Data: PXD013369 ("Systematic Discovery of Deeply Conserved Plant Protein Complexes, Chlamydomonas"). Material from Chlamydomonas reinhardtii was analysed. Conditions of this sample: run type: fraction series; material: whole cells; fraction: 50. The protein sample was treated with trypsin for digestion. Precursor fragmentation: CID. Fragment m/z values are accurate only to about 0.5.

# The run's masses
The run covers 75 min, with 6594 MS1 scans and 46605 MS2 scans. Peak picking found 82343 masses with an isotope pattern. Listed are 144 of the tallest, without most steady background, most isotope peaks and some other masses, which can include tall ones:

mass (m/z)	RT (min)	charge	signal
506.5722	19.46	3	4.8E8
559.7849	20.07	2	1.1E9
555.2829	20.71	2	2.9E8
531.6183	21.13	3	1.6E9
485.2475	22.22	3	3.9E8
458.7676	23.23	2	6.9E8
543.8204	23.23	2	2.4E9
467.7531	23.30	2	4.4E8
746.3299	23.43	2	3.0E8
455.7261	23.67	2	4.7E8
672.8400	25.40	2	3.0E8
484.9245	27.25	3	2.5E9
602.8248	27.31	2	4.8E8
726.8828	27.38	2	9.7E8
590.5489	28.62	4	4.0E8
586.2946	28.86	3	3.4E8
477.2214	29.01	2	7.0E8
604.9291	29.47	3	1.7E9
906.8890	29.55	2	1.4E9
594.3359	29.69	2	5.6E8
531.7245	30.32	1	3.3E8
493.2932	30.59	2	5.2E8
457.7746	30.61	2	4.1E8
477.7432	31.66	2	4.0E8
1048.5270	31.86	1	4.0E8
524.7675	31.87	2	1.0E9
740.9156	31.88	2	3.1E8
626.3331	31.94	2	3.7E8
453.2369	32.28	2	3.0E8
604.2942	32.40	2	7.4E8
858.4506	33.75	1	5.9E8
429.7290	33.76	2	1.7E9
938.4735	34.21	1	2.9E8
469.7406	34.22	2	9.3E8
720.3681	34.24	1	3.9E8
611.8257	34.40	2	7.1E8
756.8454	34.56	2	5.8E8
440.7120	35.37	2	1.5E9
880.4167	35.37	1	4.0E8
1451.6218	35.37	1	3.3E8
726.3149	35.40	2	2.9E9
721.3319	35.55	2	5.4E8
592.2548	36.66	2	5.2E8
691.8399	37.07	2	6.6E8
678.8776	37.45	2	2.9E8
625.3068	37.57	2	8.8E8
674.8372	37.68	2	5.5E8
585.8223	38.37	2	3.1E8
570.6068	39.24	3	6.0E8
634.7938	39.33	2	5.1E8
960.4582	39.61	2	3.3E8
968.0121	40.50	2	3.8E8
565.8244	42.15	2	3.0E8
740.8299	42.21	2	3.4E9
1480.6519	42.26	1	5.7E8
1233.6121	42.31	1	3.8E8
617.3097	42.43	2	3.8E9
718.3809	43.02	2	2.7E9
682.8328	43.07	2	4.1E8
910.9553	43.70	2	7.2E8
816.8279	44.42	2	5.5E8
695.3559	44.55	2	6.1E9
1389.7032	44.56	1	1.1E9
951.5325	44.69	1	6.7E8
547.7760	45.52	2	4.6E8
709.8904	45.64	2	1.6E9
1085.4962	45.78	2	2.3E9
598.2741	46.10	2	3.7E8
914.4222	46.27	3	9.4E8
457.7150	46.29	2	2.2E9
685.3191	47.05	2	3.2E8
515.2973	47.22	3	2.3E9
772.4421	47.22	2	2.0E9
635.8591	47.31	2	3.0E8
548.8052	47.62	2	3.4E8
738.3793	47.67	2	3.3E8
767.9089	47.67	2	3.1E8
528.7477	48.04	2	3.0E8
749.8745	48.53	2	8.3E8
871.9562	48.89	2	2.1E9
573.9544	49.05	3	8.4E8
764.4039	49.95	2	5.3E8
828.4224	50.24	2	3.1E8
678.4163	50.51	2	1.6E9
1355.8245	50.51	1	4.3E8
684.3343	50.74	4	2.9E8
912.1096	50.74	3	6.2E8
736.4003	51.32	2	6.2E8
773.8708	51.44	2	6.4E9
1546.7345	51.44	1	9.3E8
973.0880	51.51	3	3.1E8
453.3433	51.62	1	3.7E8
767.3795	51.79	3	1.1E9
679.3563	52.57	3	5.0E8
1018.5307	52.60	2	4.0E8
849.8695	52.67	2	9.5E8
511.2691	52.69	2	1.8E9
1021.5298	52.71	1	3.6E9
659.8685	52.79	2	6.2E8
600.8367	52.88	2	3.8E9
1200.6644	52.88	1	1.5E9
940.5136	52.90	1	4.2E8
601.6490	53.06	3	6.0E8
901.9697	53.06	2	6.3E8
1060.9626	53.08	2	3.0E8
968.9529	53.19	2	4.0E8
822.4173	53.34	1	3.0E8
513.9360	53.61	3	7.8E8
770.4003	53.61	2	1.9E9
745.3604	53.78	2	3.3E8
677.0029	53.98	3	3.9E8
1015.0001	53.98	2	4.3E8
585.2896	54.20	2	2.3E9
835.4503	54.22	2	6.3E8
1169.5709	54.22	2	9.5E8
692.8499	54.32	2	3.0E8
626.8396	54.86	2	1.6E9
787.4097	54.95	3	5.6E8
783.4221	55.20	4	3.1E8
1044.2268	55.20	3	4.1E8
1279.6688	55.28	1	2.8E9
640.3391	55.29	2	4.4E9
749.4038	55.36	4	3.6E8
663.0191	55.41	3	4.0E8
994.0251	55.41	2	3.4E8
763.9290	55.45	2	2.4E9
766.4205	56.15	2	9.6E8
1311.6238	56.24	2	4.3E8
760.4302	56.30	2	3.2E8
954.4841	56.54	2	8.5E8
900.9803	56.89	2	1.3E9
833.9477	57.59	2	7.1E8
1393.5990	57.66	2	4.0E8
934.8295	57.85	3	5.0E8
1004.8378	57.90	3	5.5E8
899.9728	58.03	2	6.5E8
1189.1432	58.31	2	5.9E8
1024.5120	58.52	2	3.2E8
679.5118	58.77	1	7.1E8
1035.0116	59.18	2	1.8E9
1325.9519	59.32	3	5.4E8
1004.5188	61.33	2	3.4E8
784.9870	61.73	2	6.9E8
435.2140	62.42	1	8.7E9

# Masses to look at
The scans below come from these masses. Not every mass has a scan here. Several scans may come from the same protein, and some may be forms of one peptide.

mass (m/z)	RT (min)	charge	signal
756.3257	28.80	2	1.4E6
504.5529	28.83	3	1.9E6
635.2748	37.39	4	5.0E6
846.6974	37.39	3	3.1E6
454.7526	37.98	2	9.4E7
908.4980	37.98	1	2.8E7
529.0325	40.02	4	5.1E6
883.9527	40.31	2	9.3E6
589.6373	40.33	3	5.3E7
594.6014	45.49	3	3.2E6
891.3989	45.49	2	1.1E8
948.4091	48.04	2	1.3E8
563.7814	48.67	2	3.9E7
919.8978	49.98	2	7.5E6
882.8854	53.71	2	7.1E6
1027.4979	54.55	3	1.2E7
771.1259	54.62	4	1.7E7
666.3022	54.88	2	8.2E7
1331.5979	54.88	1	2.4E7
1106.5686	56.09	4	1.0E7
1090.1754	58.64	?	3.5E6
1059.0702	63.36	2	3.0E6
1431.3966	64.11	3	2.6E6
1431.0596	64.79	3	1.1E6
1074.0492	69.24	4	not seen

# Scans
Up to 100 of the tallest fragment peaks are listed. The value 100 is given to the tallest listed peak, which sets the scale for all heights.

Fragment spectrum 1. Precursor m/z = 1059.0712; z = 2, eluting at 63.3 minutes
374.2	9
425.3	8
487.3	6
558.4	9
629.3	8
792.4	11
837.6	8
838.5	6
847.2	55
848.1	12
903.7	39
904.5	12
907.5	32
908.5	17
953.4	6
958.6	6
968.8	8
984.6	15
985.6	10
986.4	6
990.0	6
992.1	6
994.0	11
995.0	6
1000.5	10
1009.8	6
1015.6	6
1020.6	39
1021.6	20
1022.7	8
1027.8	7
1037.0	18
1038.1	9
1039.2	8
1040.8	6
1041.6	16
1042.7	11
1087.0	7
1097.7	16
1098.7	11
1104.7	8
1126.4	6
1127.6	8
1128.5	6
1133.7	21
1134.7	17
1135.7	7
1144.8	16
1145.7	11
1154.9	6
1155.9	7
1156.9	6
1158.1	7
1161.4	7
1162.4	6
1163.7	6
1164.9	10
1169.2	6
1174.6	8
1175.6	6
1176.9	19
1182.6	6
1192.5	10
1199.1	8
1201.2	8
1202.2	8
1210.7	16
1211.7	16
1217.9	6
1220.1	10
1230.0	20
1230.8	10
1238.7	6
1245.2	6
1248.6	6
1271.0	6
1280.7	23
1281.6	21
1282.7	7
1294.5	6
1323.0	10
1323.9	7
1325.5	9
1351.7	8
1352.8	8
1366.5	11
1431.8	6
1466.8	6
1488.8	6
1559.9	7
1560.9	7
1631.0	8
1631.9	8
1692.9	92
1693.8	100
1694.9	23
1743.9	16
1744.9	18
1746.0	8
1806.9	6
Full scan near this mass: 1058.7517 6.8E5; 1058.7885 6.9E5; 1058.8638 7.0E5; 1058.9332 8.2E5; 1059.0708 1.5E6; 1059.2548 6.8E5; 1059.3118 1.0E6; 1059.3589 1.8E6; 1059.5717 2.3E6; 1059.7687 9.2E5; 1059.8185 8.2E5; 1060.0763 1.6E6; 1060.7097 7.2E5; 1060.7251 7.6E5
Top candidate: VIVLPEDAFLLDYAAIAFH
Est. probability: 99%
Annotated peaks: y15+i (1693.8), y15 (1692.9), y15²⁺ (847.2), y9 (1020.6), y16²⁺ (903.7), y8 (907.5), y11 (1280.7), y10 (1133.7), y11+i (1281.6), y9+i (1021.6), b16+i (1744.9), y10+i (1134.7), y8+i (908.5), b11 (1210.7), b11+i (1211.7), b10 (1097.7), b16 (1743.9), b9 (984.6), b10+i (1098.7), y7 (792.4), y18-H2O²⁺ (1000.5), b9+i (985.6), y3 (374.2), y5 (558.4), b4 (425.3), y12 (1351.7), b8 (837.6), y6 (629.3), b15+i (1631.9), b15 (1631.0), b14+i (1560.9), b14 (1559.9), y13 (1466.8), y4 (487.3), b13 (1488.8), y18²⁺ (1009.8)

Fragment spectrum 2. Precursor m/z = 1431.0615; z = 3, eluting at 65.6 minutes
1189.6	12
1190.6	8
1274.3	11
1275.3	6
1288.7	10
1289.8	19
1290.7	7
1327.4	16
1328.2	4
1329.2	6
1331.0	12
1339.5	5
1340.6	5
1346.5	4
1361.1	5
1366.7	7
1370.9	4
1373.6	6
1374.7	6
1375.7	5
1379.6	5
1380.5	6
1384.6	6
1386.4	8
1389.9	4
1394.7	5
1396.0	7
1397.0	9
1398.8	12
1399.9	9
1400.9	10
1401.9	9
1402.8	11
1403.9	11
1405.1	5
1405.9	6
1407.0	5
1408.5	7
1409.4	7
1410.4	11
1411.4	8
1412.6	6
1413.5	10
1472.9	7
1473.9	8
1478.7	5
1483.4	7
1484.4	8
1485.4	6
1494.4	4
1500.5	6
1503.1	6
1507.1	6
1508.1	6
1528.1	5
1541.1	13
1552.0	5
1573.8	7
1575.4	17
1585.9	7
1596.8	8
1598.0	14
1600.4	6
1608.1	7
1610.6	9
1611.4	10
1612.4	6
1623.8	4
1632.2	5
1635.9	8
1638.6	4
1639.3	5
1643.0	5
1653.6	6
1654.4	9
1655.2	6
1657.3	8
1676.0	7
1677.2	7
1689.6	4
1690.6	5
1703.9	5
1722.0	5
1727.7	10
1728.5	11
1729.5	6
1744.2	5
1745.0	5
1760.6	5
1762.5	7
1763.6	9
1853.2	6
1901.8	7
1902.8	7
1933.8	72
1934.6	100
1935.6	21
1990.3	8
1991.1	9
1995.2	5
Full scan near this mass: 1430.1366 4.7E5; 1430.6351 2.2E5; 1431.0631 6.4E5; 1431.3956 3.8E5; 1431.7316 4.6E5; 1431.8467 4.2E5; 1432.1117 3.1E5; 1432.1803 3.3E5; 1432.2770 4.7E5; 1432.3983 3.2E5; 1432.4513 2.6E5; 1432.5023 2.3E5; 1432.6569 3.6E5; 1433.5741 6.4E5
Top candidate: VIVLPEDAFLLDYAAIAFHGDFGEDVAIVSQ(deam)EDAAVWVGK
Est. probability: 65%
Could also be: VIVLPEDAFLLDYAAIAFHGDFGEDVAIVSQEDAAVWVGK via the M+1 peak (confidence 5%); none of these (confidence 30%)
The extra dalton could be deamidation or an isotope peak.
Annotated peaks (top candidate): y36²⁺ (1933.8), y12 or y36³⁺ (1289.8), y37³⁺ (1327.4), y30²⁺ (1598.0), y29²⁺ (1541.1), y25²⁺ (1331.0), y13 (1402.8), y13+i (1403.9), y32²⁺ (1727.7), b26-H2O²⁺ (1400.9), y31²⁺ (1654.4), y33²⁺ (1763.6), y37²⁺ (1990.3), y14 (1473.9)

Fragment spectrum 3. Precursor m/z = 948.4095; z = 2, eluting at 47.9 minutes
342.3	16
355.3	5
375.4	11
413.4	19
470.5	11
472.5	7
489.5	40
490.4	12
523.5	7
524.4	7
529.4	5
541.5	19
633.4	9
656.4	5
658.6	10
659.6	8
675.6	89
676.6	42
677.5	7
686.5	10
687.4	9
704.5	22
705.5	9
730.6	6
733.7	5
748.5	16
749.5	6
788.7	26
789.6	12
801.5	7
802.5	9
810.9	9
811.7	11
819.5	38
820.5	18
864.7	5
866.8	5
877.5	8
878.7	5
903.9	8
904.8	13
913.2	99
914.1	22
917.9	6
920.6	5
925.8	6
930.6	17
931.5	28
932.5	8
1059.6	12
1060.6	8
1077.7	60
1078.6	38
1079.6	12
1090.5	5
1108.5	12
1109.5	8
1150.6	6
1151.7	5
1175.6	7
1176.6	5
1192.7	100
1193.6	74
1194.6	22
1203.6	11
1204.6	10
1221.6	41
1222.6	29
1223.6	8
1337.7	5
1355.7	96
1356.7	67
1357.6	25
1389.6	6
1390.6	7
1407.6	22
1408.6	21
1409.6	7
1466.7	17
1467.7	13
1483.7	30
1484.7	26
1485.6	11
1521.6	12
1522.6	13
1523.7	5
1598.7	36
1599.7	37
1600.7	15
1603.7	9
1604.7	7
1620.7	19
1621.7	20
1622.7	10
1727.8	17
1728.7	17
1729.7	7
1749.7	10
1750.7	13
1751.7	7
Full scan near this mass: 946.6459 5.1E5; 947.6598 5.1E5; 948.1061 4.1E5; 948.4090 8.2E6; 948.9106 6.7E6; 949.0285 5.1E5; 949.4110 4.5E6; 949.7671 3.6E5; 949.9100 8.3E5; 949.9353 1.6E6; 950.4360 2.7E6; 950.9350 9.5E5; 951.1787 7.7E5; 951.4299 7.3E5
Top candidate: APEDQYDEC(cam)IWNVEK
Est. probability: 99%
Annotated peaks: y9 (1192.7), y14²⁺ (913.2), y10 (1355.7), y5 (675.6), y9+i (1193.6), y10+i (1356.7), y8 (1077.7), y5+i (676.6), b10 (1221.6), y4 (489.5), y8+i (1078.6), b7 (819.5), y12+i (1599.7), y12 (1598.7), y11 (1483.7), b10+i (1222.6), b8-NH3 or y7-NH3 (931.5), y11+i (1484.7), y6 (788.7), b11 (1407.6), b6 (704.5), b11+i (1408.6), b13+i (1621.7), b5 (541.5), b13 (1620.7), b4 (413.4), b7+i (820.5), y11-NH3 (1466.7), y13 (1727.8), y13+i (1728.7), b8-H2O or y7-H2O (930.6), y11-NH3+i (1467.7), b14+i (1750.7), b12+i (1522.6), y8-H2O (1059.6), b9 (1108.5), b12 (1521.6), y4+i (490.4), y6+i (789.6), y3 (375.4), b10-H2O (1203.6), b14 (1749.7), b6-H2O (686.5), b6+i (705.5), b7-NH3 (802.5), b13-NH3 (1603.7), y8-H2O+i (1060.6), b9+i (1109.5), b11-NH3 (1390.6), b5-H2O (523.5), b13-NH3+i (1604.7), y9-NH3 (1175.6), y4-NH3 (472.5), b7-H2O (801.5), b11-H2O (1389.6), b9-H2O (1090.5), y9-NH3+i (1176.6), a8 (920.6), y13²⁺ (864.7), y10-H2O (1337.7)

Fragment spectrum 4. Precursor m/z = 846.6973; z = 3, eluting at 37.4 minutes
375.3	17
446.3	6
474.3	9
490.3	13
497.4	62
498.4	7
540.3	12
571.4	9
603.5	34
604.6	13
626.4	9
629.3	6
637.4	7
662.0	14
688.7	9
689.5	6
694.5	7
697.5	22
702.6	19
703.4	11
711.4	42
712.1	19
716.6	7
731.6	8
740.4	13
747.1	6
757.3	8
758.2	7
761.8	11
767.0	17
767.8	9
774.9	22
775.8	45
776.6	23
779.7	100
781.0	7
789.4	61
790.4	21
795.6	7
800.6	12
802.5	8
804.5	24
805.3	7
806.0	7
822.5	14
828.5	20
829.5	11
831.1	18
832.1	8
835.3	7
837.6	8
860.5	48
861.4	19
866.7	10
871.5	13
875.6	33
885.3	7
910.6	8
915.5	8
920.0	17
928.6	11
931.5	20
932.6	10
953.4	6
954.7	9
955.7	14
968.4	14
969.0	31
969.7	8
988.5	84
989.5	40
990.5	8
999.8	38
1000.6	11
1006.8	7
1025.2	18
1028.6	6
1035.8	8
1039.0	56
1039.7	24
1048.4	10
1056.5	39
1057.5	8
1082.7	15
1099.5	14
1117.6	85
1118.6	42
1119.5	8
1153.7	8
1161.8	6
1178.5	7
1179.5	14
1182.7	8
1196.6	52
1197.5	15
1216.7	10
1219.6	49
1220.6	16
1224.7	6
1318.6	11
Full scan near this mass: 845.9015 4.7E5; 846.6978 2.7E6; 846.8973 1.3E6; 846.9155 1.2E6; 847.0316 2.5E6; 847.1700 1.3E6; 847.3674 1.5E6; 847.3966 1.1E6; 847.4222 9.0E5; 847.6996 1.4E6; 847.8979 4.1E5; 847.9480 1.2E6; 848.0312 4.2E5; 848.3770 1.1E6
Top candidate: TDDC(cam)HKQYC(cam)NVEGAAWIDAER
Est. probability: 99%
Annotated peaks: y10 (1117.6), y9 (988.5), y6 (789.4), y7 (860.5), b12²⁺ (775.8), b11²⁺ (711.4), y10+i (1118.6), y9+i (989.5), y5 (603.5), b15²⁺ (875.6), b13²⁺ (804.5), y6+i (790.4), y8 (931.5), y7+i (861.4), b17²⁺ (1025.2), y3 (375.3), b18²⁺ (1082.7), y16²⁺ (955.7), b16²⁺ (968.4), b10²⁺ (662.0), y5+i (604.6), y4 (490.3), y11 (1216.7), b8 (1048.4), y8+i (932.6), b6 (757.3), b20²⁺ (1182.7), b7 (885.3), y19²⁺ (1161.8), b5 (629.3)

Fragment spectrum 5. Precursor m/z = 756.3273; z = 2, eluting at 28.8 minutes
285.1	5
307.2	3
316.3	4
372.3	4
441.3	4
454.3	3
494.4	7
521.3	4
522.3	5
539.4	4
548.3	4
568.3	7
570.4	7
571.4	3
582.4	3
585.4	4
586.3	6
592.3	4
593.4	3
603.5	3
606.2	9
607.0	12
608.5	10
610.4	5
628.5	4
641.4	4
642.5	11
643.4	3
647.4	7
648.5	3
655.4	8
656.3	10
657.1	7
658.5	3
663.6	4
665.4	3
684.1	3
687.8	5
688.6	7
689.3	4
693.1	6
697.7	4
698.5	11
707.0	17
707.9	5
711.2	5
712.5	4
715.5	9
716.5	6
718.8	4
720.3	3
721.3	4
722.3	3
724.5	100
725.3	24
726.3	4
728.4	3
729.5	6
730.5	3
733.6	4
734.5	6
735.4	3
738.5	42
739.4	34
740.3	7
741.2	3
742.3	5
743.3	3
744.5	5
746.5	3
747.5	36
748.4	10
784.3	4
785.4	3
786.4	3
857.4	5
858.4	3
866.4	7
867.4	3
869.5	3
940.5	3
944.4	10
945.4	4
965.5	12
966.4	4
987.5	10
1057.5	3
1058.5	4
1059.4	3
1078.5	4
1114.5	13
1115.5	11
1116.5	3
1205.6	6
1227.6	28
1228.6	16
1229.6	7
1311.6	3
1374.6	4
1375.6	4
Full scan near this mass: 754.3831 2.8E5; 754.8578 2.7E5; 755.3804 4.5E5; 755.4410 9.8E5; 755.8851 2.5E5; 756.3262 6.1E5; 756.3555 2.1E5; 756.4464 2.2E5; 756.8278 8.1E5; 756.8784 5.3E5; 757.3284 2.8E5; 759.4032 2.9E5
Top candidate: HM(ox)LGLC(cam)ESNFC(cam)K
Est. probability: 99%
Annotated peaks: prec-H2O²⁺ (747.5), y10 (1227.6), y10+i (1228.6), y9 (1114.5), y9+i (1115.5), y7 or b8 (944.4), y5 (655.4), b10 (1205.6), b7 (857.4), b2 (285.1), b9 (1058.5), y11+i (1375.6), y11 (1374.6), y6 (784.3), b6 (728.4), b7+i (858.4), y8 (1057.5), y2 (307.2), y3 (454.3), b9+i (1059.4)

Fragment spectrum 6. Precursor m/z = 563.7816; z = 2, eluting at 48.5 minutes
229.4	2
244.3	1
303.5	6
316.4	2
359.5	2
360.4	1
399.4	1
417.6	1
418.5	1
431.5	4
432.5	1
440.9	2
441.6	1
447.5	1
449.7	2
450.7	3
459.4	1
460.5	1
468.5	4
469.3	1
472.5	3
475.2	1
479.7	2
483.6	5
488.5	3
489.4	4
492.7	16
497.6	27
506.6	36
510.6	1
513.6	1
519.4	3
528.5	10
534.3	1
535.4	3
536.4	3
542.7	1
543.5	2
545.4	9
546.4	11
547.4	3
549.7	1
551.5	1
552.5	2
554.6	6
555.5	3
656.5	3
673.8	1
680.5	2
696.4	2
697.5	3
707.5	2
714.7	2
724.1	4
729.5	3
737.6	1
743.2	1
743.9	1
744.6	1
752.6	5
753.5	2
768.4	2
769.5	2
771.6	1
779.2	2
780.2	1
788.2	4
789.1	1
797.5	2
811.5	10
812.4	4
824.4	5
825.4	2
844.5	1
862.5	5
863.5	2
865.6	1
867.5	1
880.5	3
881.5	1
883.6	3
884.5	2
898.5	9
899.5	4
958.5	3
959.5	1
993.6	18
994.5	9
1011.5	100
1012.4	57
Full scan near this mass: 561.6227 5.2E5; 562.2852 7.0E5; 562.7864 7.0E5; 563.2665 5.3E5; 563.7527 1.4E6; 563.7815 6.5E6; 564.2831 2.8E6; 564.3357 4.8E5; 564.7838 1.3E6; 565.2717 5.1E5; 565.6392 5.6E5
Top candidate: QDSVHIMSLP
Est. probability: 35%
Could also be: DQSVHIMSLP (confidence 35%); none of these (confidence 30%)
These differ by one swap of neighbours.
Annotated peaks (top candidate): b9 (1011.5), b9+i (1012.4), b9²⁺ (506.6), b9-H2O (993.6), b7 (811.5), b8 (898.5), b7+i (812.4), b8+i (899.5), y6 (697.5), y8 (883.6), b8-H2O (880.5), y2 (229.4), b6 (680.5), y3 (316.4), y8+i (884.5)

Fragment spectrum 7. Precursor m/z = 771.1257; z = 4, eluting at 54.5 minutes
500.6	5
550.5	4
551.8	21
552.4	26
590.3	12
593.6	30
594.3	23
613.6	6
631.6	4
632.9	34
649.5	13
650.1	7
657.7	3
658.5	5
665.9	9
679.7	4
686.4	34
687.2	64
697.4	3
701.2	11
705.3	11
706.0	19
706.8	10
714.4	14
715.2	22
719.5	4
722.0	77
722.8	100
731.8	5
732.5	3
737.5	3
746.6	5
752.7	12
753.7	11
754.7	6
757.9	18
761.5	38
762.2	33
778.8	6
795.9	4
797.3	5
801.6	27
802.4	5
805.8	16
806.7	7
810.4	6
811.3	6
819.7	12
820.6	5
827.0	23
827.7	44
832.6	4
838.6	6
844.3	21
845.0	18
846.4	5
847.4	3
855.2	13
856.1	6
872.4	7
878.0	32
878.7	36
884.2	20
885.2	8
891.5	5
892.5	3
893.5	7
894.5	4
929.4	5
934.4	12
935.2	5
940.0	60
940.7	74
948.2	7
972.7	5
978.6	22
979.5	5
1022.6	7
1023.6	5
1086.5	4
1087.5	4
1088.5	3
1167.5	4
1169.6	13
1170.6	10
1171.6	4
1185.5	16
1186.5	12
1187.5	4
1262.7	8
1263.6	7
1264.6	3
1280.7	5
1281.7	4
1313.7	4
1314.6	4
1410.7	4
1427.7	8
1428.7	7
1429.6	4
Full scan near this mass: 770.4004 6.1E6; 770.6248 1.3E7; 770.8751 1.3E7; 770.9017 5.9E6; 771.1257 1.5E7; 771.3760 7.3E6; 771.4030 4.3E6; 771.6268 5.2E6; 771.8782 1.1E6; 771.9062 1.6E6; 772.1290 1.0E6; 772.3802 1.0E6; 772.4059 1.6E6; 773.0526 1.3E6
Top candidate: FDWTEMEFVKNPIAGEPAGQIYHFPR via the M+2 peak
Est. probability: 95%
Annotated peaks: y13²⁺ (722.0), y24³⁺ (940.0), y12²⁺ (686.4), y23³⁺ (878.0), y10²⁺ or b9²⁺ (593.6), y15²⁺ (827.0), y15³⁺ (551.8), y22³⁺ (844.3), y16²⁺ (884.2), y10 or b9 (1185.5), b11²⁺ or y19³⁺ (714.4), b14²⁺ (855.2), b13²⁺ (819.7), b22²⁺ (1262.7), b11 (1427.7), b11+i (1428.7), b10 (1313.7), b8 (1086.5), y6 (832.6), b11-NH3 (1410.7)

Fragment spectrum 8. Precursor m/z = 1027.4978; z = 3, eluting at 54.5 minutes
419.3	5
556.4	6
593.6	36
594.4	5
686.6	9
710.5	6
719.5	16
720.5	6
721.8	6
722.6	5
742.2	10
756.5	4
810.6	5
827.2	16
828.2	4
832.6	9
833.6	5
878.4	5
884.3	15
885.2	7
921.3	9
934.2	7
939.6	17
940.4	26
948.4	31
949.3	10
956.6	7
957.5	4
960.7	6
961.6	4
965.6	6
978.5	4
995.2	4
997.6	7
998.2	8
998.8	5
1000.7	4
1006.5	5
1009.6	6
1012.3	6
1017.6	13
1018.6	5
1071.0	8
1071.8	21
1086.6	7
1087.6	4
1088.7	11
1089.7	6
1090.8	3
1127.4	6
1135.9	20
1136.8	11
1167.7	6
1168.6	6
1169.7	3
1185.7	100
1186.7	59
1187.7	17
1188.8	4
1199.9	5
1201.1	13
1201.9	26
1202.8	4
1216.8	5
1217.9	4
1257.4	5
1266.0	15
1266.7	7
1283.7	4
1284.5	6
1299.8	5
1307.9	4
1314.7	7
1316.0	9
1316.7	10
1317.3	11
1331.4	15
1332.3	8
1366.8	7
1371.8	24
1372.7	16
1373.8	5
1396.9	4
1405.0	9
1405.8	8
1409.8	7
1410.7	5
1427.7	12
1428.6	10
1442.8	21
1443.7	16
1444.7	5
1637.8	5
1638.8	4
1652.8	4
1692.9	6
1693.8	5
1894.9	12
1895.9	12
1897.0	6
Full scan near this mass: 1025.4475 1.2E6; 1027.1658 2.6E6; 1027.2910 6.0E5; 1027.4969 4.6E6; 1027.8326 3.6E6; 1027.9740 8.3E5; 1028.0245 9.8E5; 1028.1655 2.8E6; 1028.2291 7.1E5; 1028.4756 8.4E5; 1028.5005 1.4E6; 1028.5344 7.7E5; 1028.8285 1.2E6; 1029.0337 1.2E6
Top candidate: FDWTEMEFVKNPIAGEPAGQIYHFPR via the M+1 peak
Est. probability: 95%
Annotated peaks: y10 (1185.7), y10+i (1186.7), y10²⁺ or b9²⁺ (593.6), y17²⁺ or b16²⁺ (948.4), y12 (1371.8), y13 (1442.8), y20²⁺ (1135.9), y12+i (1372.7), y15²⁺ (827.2), y13+i (1443.7), y5 (719.5), y16²⁺ (884.3), b23²⁺ (1331.4), y22²⁺ (1266.0), y21²⁺ (1201.1), y8 (1017.6), b16 (1894.9), b16+i (1895.9), b11 (1427.7), y9 (1088.7), b11+i (1428.6), y12²⁺ (686.6), y23²⁺ (1316.0), b24²⁺ (1405.0), y6 (832.6), y18²⁺ (997.6), b8 (1086.6), y11 (1314.7), y4 (556.4), y5+i (720.5), y9+i (1089.7), y7 (960.7), y3 (419.3), y8+i (1018.6), b13 (1637.8), y6+i (833.6), b8+i (1087.6), b13+i (1638.8), y7+i (961.6)

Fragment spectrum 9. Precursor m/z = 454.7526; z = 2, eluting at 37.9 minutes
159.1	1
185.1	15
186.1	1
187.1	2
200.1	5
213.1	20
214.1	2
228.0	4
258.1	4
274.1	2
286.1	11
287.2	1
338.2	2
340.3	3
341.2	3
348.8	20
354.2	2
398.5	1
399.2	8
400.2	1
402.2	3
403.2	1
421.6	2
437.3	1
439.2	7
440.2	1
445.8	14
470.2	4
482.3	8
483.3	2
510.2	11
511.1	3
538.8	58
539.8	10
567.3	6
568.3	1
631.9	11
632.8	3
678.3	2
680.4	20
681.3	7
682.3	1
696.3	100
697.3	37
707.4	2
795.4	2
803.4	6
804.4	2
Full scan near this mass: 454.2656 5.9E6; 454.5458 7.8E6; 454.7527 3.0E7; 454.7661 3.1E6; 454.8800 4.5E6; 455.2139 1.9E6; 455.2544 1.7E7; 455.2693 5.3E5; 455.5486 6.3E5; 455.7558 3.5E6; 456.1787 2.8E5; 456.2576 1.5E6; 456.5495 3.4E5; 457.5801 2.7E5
Top candidate: LVWATYR
Est. probability: 99%
Annotated peaks: y5 (696.3), y5+i (697.3), b2 (213.1), y5²⁺ (348.8), a2 (185.1), prec-H2O²⁺ (445.8), y4 (510.2), b3 (399.2), y3 (439.2), b4 (470.2), y4+i (511.1), y3+i (440.2), b3+i (400.2)

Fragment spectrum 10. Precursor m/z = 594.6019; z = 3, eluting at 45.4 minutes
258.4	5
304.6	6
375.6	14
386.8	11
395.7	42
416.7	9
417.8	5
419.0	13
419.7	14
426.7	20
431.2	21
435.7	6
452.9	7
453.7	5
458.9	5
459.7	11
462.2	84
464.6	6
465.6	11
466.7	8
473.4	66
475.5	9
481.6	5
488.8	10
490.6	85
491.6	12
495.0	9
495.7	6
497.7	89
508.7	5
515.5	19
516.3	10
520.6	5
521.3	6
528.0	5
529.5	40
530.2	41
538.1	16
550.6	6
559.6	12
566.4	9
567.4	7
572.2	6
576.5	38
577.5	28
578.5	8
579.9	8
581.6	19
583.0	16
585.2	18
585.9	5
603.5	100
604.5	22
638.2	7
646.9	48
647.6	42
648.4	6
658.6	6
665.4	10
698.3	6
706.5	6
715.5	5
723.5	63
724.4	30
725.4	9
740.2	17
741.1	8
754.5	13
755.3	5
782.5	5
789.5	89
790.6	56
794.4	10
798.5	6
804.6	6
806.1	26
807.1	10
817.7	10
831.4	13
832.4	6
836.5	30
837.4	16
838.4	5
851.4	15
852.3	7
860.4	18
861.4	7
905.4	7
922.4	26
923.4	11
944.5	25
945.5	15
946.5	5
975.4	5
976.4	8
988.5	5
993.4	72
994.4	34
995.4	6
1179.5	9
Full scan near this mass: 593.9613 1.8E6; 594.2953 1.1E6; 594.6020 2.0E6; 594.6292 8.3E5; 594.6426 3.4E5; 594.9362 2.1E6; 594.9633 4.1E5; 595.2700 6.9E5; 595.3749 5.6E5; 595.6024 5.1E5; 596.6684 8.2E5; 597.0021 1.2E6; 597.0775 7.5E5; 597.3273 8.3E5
Relative to scan 4, this peptide measures about 756.29 Da lighter. Recurring here: scan 4's y4, y5, y6, y7 and y9. Shifted by that mass, divided by the ion's charge: scan 4's b15²⁺ to 497.7 (b9²⁺ here), b17²⁺ to 646.9 (b11²⁺ here), b20²⁺ to 804.6 (b14²⁺ here).
Top candidate: QYC(cam)NVEGAAWIDAER
Est. probability: 99%
Annotated peaks: y5 (603.5), y6 (789.5), b9²⁺ (497.7), y4 (490.6), b9 (993.4), y6+i (790.6), b11²⁺ (646.9), b9+i (994.4), b8 (922.4), y5+i (604.5), y7²⁺ (431.2), b10-H2O²⁺ (581.6), y7 (860.4), b13²⁺ (740.2), b7 (851.4), y4+i (491.6), y10²⁺ (559.6), b8+i (923.4), b6 (794.4), b5 (665.4), b4 (566.4), b10 (1179.5), y9²⁺ (495.0), y7+i (861.4), b7+i (852.3), b14²⁺ (804.6), y9 (988.5)

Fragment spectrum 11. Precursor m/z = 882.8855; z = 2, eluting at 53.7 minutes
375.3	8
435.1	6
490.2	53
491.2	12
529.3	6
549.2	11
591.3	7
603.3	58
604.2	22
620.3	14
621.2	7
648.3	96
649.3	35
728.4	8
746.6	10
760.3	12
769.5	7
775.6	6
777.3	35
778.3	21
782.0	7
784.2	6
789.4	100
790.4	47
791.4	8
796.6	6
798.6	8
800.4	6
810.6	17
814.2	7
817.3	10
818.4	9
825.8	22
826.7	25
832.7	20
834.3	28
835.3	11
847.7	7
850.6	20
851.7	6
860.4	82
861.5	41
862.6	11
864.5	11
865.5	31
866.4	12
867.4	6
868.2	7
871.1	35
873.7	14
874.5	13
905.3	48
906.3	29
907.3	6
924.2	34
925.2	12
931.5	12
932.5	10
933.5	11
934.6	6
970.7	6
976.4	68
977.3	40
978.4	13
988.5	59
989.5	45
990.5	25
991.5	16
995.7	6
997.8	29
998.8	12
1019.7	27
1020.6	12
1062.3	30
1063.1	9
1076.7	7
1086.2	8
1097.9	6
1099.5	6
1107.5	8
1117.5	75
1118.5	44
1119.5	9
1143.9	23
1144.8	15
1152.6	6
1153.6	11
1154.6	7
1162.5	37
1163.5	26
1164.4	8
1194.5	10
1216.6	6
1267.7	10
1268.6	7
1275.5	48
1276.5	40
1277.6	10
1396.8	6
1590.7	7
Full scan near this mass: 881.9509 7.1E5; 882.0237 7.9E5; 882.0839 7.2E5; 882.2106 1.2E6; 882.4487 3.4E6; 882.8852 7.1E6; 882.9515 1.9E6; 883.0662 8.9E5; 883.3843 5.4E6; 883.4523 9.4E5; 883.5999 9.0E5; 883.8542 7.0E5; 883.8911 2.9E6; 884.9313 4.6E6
Relative to scan 10, the neutral mass is about 17.03 Da lighter. Recurring here: scan 10's y4, y5, y6, y7 and y9. Moved by the same mass: that scan's b4 to 549.2, b5 to 648.3, b6 to 777.3, b7 to 834.3, b8 to 905.3.
Top candidate: (pyro)-QYC(cam)NVEGAAWIDAER
Est. probability: 99%
Annotated peaks: y6 (789.4), b5 (648.3), y7 (860.4), y10 (1117.5), b9 (976.4), y9 (988.5), y5 (603.3), y4 (490.2), b11 (1275.5), b8 (905.3), y6+i (790.4), y9+i (989.5), y10+i (1118.5), y7+i (861.5), b9+i (977.3), b11+i (1276.5), b10 (1162.5), b5+i (649.3), b6 (777.3), b8+i (906.3), b7 (834.3), b10+i (1163.5), y5+i (604.2), b6+i (778.3), a5 (620.3), y8 (931.5), b6-NH3 (760.3), y4+i (491.2), b4 (549.2), b7+i (835.3), b7-NH3 (817.3), y3 (375.3), b14 (1590.7), y10-H2O (1099.5), y11 (1216.6), b3 (435.1)

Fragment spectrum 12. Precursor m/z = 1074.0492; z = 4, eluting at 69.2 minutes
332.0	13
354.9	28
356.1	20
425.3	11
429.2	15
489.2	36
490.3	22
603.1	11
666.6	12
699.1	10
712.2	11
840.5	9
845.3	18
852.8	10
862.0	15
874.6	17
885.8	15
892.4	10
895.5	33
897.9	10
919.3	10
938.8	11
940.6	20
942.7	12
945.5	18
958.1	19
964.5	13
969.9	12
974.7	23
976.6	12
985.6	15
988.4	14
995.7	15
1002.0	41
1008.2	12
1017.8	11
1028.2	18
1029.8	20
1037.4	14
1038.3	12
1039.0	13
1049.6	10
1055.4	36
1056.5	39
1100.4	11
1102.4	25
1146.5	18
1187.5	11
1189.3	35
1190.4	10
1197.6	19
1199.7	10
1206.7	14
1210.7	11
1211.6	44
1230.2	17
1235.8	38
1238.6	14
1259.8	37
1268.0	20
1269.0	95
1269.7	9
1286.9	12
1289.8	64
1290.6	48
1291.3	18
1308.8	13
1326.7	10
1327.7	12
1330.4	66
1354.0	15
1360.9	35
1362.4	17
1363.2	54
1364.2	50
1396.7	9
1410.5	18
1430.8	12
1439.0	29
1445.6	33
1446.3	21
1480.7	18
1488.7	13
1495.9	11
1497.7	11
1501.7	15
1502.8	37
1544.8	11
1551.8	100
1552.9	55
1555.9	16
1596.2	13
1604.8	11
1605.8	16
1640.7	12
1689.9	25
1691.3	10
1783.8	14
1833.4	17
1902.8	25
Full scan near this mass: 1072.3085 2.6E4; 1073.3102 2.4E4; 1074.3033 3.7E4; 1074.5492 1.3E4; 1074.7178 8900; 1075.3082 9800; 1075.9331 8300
Top candidate: VIVLPEDAFLLDYAAIAFHGDFGEDVAIVSQEDAAVWVGK via the M+3 peak
Est. probability: 90%
Annotated peaks: y25²⁺ (1330.4), y4 (489.2), y11 (1189.3), b27²⁺ (1445.6), y10 (1102.4), y8 (845.3), b28²⁺ (1501.7), y23²⁺ or b23²⁺ (1238.6), b13 (1488.7), b4 (425.3), b11 (1210.7), y7-H2O (712.2), y11+i (1190.4)

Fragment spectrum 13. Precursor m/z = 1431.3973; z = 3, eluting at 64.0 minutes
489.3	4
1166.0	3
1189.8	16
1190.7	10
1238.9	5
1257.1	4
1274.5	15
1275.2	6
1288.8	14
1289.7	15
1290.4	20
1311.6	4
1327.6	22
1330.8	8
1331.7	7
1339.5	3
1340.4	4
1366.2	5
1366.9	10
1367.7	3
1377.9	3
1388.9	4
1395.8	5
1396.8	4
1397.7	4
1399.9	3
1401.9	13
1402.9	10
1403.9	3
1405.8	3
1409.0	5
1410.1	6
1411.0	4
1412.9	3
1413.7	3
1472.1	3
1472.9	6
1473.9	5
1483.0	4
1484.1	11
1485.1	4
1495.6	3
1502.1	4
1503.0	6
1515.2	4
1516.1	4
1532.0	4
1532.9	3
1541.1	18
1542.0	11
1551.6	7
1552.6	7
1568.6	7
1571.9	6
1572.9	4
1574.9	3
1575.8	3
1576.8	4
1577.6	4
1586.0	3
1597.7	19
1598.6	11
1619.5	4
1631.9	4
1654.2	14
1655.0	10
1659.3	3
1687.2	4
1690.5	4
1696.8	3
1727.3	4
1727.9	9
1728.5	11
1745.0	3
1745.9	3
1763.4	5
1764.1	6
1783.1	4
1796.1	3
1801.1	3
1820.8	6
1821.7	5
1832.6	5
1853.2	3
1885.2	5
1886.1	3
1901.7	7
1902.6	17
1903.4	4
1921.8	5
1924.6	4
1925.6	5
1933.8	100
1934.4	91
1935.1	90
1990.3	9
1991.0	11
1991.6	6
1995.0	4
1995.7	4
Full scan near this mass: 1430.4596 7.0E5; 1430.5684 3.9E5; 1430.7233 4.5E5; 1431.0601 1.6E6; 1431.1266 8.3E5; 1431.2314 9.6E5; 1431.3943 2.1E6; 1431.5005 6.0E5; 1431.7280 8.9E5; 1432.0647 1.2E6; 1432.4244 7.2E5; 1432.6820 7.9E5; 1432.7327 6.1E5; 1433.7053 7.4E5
Top candidate: VIVLPEDAFLLDYAAIAFHGDFGEDVAIVSQ(deam)EDAAVWVGK via the M+1 peak
Est. probability: 90%
Annotated peaks: y36²⁺ (1933.8), y37³⁺ (1327.6), y30²⁺ (1597.7), y29²⁺ (1541.1), y12 (1289.7), y24²⁺ (1274.5), y31²⁺ (1654.2), y28²⁺ (1484.1), y26²⁺ (1366.9), y37²⁺ (1990.3), y32²⁺ (1727.9), b29²⁺ (1551.6), b28²⁺ (1502.1), y4 (489.3)

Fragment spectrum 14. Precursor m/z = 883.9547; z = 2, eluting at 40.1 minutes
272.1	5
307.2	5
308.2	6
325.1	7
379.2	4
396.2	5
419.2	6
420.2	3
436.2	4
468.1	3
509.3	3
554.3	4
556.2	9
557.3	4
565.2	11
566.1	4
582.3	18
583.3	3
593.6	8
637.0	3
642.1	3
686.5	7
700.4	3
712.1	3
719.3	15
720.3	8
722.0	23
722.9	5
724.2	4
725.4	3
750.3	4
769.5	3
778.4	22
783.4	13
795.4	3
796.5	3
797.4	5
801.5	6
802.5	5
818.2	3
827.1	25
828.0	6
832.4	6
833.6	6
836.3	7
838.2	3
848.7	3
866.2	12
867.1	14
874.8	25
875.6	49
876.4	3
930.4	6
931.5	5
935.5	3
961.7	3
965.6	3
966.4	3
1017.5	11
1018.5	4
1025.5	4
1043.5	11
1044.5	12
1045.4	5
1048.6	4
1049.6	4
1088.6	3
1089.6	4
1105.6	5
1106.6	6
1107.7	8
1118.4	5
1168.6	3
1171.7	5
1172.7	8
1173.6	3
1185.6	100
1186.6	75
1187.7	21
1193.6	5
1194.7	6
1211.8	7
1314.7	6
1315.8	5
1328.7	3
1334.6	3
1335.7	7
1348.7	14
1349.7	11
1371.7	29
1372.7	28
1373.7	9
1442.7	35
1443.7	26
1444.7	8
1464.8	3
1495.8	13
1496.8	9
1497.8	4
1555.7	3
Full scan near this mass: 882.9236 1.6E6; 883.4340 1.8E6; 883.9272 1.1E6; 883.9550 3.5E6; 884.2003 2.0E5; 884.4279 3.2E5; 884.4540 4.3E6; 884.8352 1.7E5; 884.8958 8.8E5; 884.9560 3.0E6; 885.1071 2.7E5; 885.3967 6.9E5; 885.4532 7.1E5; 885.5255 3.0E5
Top candidate: NPIAGEPAGQIYHFPR
Est. probability: 99%
Annotated peaks: y10 (1185.6), y10+i (1186.6), y13 (1442.7), y12 (1371.7), y12+i (1372.7), y13+i (1443.7), y15²⁺ (827.1), prec-H2O²⁺ (874.8), y13²⁺ (722.0), y14²⁺ (778.4), b6 (582.3), y5 (719.3), b13 (1348.7), b14 (1495.8), b6-NH3 (565.2), b13+i (1349.7), y8 (1017.5), b14+i (1496.8), y4 (556.2), y5+i (720.3), b3 (325.1), y11 (1314.7), y3 (419.2), y6 (832.4), b3-NH3 (308.2), b12-H2O (1193.6), b4 (396.2), y11+i (1315.8), b3-H2O (307.2), y8+i (1018.5), b11 (1048.6), b8 (750.3), b4-NH3 (379.2), b5-NH3 (436.2), b6-NH3+i (566.1), y4+i (557.3), a6 (554.3), y10-NH3 (1168.6), y9 (1088.6), b6+i (583.3), b10 (935.5), y8²⁺ (509.3)

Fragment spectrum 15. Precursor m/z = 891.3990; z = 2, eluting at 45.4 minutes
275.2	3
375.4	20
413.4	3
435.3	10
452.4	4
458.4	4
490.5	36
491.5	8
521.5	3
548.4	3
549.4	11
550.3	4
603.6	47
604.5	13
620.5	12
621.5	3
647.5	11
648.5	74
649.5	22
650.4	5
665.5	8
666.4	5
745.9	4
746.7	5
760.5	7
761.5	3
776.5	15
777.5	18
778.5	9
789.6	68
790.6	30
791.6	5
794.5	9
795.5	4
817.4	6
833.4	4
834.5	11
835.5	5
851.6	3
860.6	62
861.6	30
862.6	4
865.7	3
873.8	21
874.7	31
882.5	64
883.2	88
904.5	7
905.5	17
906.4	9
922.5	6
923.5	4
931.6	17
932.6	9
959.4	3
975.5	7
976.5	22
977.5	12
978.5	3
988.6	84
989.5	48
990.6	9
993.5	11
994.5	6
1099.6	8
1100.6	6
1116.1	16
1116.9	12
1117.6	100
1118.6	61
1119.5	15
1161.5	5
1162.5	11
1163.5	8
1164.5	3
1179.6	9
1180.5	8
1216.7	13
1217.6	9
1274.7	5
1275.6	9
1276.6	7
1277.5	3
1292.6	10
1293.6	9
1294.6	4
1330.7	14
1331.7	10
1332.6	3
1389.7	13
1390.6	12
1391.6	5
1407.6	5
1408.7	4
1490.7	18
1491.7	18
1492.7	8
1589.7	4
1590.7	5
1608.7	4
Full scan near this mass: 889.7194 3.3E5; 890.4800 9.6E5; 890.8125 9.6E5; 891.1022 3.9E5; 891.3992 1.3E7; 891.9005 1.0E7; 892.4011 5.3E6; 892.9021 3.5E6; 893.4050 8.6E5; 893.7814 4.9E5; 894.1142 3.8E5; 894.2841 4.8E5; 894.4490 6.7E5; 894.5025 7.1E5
Same neutral mass as scan 10, at another charge and at about the same time. Recurring here: scan 10's b8, b9, b10, y4, y5, y6, y7 and y9.
Top candidate: QYC(cam)NVEGAAWIDAER
Est. probability: 99%
Annotated peaks: y10 (1117.6), y9 (988.6), b5-NH3 (648.5), y6 (789.6), prec-H2O²⁺ (882.5), y7 (860.6), y10+i (1118.6), y9+i (989.5), y5 (603.6), y4 (490.5), y7+i (861.6), y6+i (790.6), b9-NH3 (976.5), b5-NH3+i (649.5), y3 (375.4), b6-NH3 (777.5), y13 (1490.7), y13+i (1491.7), b8-NH3 (905.5), y8 (931.6), b6-H2O (776.5), y12 (1330.7), y11 (1216.7), y5+i (604.5), b12-H2O (1389.7), b12-H2O+i (1390.6), b9-NH3+i (977.5), b10-NH3 (1162.5), b9 (993.5), b7-NH3 (834.5), b5-H2O (647.5), b4-NH3 (549.4), b3-NH3 (435.3), y12+i (1331.7), b11 (1292.6), b11+i (1293.6), b8-NH3+i (906.4), b10 (1179.6), b6 (794.5), y11+i (1217.6), b11-NH3 (1275.6), y8+i (932.6), b6-NH3+i (778.5), y10-H2O (1099.6), b10+i (1180.5), b10-NH3+i (1163.5), y4+i (491.5), b5 (665.5), b11-NH3+i (1276.6), b9-H2O (975.5), b8-H2O (904.5), b9+i (994.5), b8 (922.5), y10-H2O+i (1100.6), b7-NH3+i (835.5), b14-NH3 (1590.7), b10-H2O (1161.5), b12 (1407.6), b11-H2O (1274.7), b4-NH3+i (550.3), b6+i (795.5), b12+i (1408.7), b7-H2O (833.4), b8+i (923.5), b3 (452.4), b2-NH3 (275.2), b7 (851.6), b4-H2O (548.4)

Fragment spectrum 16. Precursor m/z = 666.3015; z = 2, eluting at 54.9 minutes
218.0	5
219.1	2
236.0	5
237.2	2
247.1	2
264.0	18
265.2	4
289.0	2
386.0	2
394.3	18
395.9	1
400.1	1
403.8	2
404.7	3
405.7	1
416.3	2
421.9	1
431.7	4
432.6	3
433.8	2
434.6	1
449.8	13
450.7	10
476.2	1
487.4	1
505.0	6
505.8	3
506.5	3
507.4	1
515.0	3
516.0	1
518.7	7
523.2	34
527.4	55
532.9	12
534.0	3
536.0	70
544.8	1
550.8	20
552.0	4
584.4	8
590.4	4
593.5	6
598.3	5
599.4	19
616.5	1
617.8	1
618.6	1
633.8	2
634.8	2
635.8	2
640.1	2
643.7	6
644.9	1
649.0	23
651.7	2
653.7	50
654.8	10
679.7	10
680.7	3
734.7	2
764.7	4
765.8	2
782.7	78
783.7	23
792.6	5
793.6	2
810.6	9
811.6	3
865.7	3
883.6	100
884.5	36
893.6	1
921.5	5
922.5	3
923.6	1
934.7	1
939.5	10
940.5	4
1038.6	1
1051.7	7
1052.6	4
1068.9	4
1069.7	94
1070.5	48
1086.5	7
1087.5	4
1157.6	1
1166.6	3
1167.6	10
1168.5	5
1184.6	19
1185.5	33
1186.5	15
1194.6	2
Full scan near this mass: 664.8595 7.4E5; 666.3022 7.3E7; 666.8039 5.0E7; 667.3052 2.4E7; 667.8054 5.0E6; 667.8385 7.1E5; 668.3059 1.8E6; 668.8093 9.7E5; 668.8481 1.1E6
Top candidate: FDWTEMEFVK
Est. probability: 99%
Annotated peaks: y7 (883.6), y8 (1069.7), y6 (782.7), y5 (653.7), y8+i (1070.5), y7+i (884.5), b9 (1185.5), y6+i (783.7), y9 (1184.6), b9+i (1186.5), b9-H2O or y9-NH3 (1167.6), b7 (939.5), y5+i (654.8), b5 (679.7), b6 (810.6), y8-H2O (1051.7), b8 (1086.5), b6-H2O (792.6), b7-H2O (921.5), b7+i (940.5), b8+i (1087.5), y9-H2O (1166.6), y7-H2O (865.7), b7-H2O+i (922.5), b5+i (680.7), b6+i (811.6), b6-H2O+i (793.6)

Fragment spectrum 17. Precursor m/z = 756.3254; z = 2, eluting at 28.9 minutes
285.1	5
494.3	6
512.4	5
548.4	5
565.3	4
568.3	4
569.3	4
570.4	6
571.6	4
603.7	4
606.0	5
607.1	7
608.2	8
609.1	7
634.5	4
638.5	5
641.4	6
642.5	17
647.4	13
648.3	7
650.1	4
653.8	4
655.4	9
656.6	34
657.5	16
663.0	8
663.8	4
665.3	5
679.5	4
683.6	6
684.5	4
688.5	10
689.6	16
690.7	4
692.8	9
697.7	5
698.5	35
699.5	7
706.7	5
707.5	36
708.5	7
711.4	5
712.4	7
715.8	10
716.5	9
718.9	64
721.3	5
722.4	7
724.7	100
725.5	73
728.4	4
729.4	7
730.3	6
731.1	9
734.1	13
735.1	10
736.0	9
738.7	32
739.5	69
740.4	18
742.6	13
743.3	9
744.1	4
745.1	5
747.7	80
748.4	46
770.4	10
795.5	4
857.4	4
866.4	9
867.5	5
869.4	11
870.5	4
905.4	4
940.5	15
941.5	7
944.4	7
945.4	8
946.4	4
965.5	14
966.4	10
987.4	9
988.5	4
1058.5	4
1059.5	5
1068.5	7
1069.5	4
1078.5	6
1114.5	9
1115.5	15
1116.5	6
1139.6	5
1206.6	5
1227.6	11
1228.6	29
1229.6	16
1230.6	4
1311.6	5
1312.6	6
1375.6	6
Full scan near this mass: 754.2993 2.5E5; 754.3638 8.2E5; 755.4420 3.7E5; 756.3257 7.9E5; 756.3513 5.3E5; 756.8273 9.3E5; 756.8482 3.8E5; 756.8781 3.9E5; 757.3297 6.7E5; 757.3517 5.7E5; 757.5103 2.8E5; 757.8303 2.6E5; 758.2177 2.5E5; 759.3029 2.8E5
Same precursor as scan 5 and at about the same time. The peaks in common include that scan's b2, b6, b7, b9, y5, y9 and y10.
Top candidate: HM(ox)LGLC(cam)ESNFC(cam)K
Est. probability: 90%
Annotated peaks: prec-H2O²⁺ (747.7), y10 (1227.6), y5 (655.4), y9 (1114.5), b2 (285.1), b6 (728.4), b9 (1058.5), b7 (857.4)

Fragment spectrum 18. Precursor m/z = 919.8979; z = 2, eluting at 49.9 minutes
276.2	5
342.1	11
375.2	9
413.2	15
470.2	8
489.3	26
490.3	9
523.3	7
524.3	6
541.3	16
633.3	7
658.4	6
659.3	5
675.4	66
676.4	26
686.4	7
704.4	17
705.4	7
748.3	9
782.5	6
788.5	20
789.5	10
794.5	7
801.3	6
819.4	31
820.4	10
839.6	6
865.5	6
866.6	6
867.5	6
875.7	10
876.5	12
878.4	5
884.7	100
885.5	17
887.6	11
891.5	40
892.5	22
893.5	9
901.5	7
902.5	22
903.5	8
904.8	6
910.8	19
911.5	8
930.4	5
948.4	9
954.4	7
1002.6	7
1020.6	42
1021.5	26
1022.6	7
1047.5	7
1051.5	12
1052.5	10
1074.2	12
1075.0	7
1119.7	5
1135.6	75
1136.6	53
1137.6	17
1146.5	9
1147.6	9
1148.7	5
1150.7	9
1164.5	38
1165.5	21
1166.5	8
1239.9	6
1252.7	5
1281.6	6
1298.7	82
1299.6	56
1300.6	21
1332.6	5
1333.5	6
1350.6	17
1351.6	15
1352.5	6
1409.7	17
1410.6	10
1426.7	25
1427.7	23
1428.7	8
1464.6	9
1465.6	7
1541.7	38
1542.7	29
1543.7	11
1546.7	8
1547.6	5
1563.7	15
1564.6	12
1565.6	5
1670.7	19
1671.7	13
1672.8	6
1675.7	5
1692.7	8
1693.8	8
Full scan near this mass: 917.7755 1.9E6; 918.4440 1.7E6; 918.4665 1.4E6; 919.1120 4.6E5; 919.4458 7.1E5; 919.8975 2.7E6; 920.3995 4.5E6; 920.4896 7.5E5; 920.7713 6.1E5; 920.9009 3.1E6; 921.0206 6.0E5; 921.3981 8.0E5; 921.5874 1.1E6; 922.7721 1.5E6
Against scan 3, the neutral mass is about 57.02 Da lighter. Recurring here: that scan's b4, b5, b6, b7, y3, y4, y5 and y6. Moved by the same mass: that scan's b9 to 1051.5, b10 to 1164.5, b11 to 1350.6, b12 to 1464.6, b13 to 1563.7.
Top candidate: APEDQYDECIWNVEK
Est. probability: 99%
Annotated peaks: y14²⁺ (884.7), y10 (1298.7), y9 (1135.6), y5 (675.4), y10+i (1299.6), y9+i (1136.6), y8 (1020.6), y7 (891.5), y12 (1541.7), b10 (1164.5), b7 (819.4), y12+i (1542.7), y4 (489.3), y8+i (1021.5), y11 (1426.7), y11+i (1427.7), y7+i (892.5), b10+i (1165.5), y6 (788.5), y13 (1670.7), prec-H2O²⁺ (910.8), b11 (1350.6), b6 (704.4), y11-NH3 (1409.7), b5 (541.3), b11+i (1351.6), b4 (413.2), b13 (1563.7), y13+i (1671.7), b13+i (1564.6), b9 (1051.5), b7+i (820.4), y6+i (789.5), y11-NH3+i (1410.6), b10-NH3 (1147.6), b12 (1464.6), b8 (948.4), y3 (375.2), b10-H2O (1146.5), y4+i (490.3), b14 (1692.7), b14+i (1693.8), b13-NH3 (1546.7), b12+i (1465.6), b6-H2O (686.4), y8-H2O (1002.6), b5-H2O (523.3), b6+i (705.4), b11-NH3 (1333.5), b7-H2O (801.3), y5-NH3 (658.4), y10-NH3 (1281.6), b14-NH3 (1675.7), b11-H2O (1332.6), b10-NH3+i (1148.7), y2 (276.2), b13-NH3+i (1547.6), b8-H2O (930.4)

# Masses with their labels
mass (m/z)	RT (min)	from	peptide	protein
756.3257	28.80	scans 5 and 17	HM(ox)LGLC(cam)ESNFC(cam)K	Uncharacterized protein (A0A2K3D970)
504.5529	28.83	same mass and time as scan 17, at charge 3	HM(ox)LGLC(cam)ESNFC(cam)K	Uncharacterized protein (A0A2K3D970)
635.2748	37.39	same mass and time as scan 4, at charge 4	TDDC(cam)HKQYC(cam)NVEGAAWIDAER	Uncharacterized protein (A0A2K3D970)
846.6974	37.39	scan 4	TDDC(cam)HKQYC(cam)NVEGAAWIDAER	Uncharacterized protein (A0A2K3D970)
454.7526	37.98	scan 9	LVWATYR	Uncharacterized protein (A0A2K3D970)
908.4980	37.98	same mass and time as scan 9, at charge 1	LVWATYR	Uncharacterized protein (A0A2K3D970)
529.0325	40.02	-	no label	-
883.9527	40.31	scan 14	NPIAGEPAGQIYHFPR	Uncharacterized protein (A0A2K3D970)
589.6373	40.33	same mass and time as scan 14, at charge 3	NPIAGEPAGQIYHFPR	Uncharacterized protein (A0A2K3D970)
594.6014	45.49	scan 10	QYC(cam)NVEGAAWIDAER	Uncharacterized protein (A0A2K3D970)
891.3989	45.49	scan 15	QYC(cam)NVEGAAWIDAER	Uncharacterized protein (A0A2K3D970)
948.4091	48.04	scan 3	APEDQYDEC(cam)IWNVEK	Uncharacterized protein (A0A2K3D970)
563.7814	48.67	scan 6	QDSVHIMSLP (only a guess)	-
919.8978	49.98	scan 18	APEDQYDECIWNVEK	Uncharacterized protein (A0A2K3D970)
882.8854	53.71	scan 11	(pyro)-QYC(cam)NVEGAAWIDAER	Uncharacterized protein (A0A2K3D970)
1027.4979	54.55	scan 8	FDWTEMEFVKNPIAGEPAGQIYHFPR via the M+1 peak	Uncharacterized protein (A0A2K3D970)
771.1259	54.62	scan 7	FDWTEMEFVKNPIAGEPAGQIYHFPR via the M+2 peak	Uncharacterized protein (A0A2K3D970)
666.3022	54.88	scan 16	FDWTEMEFVK	Uncharacterized protein (A0A2K3D970)
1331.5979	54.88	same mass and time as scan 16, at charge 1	FDWTEMEFVK	Uncharacterized protein (A0A2K3D970)
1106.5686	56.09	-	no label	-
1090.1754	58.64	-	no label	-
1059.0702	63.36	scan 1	VIVLPEDAFLLDYAAIAFH	Uncharacterized protein (A0A2K3D970)
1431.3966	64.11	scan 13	VIVLPEDAFLLDYAAIAFHGDFGEDVAIVSQ(deam)EDAAVWVGK via the M+1 peak	Uncharacterized protein (A0A2K3D970)
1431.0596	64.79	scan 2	VIVLPEDAFLLDYAAIAFHGDFGEDVAIVSQ(deam)EDAAVWVGK (uncertain)	Uncharacterized protein (A0A2K3D970), if the peptide is right
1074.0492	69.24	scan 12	VIVLPEDAFLLDYAAIAFHGDFGEDVAIVSQEDAAVWVGK via the M+3 peak	Uncharacterized protein (A0A2K3D970)

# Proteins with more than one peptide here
- Scans 1, 3, 4, 5, 7, 8, 9, 10, 11, 12, 13, 14, 15, 16, 17 and 18: 10 peptides of Uncharacterized protein (CHLRE_10g421300v5, A0A2K3D970). These scans cover residues 207-218 and 235-343 of its 372 residues. Scan 2 may belong here too.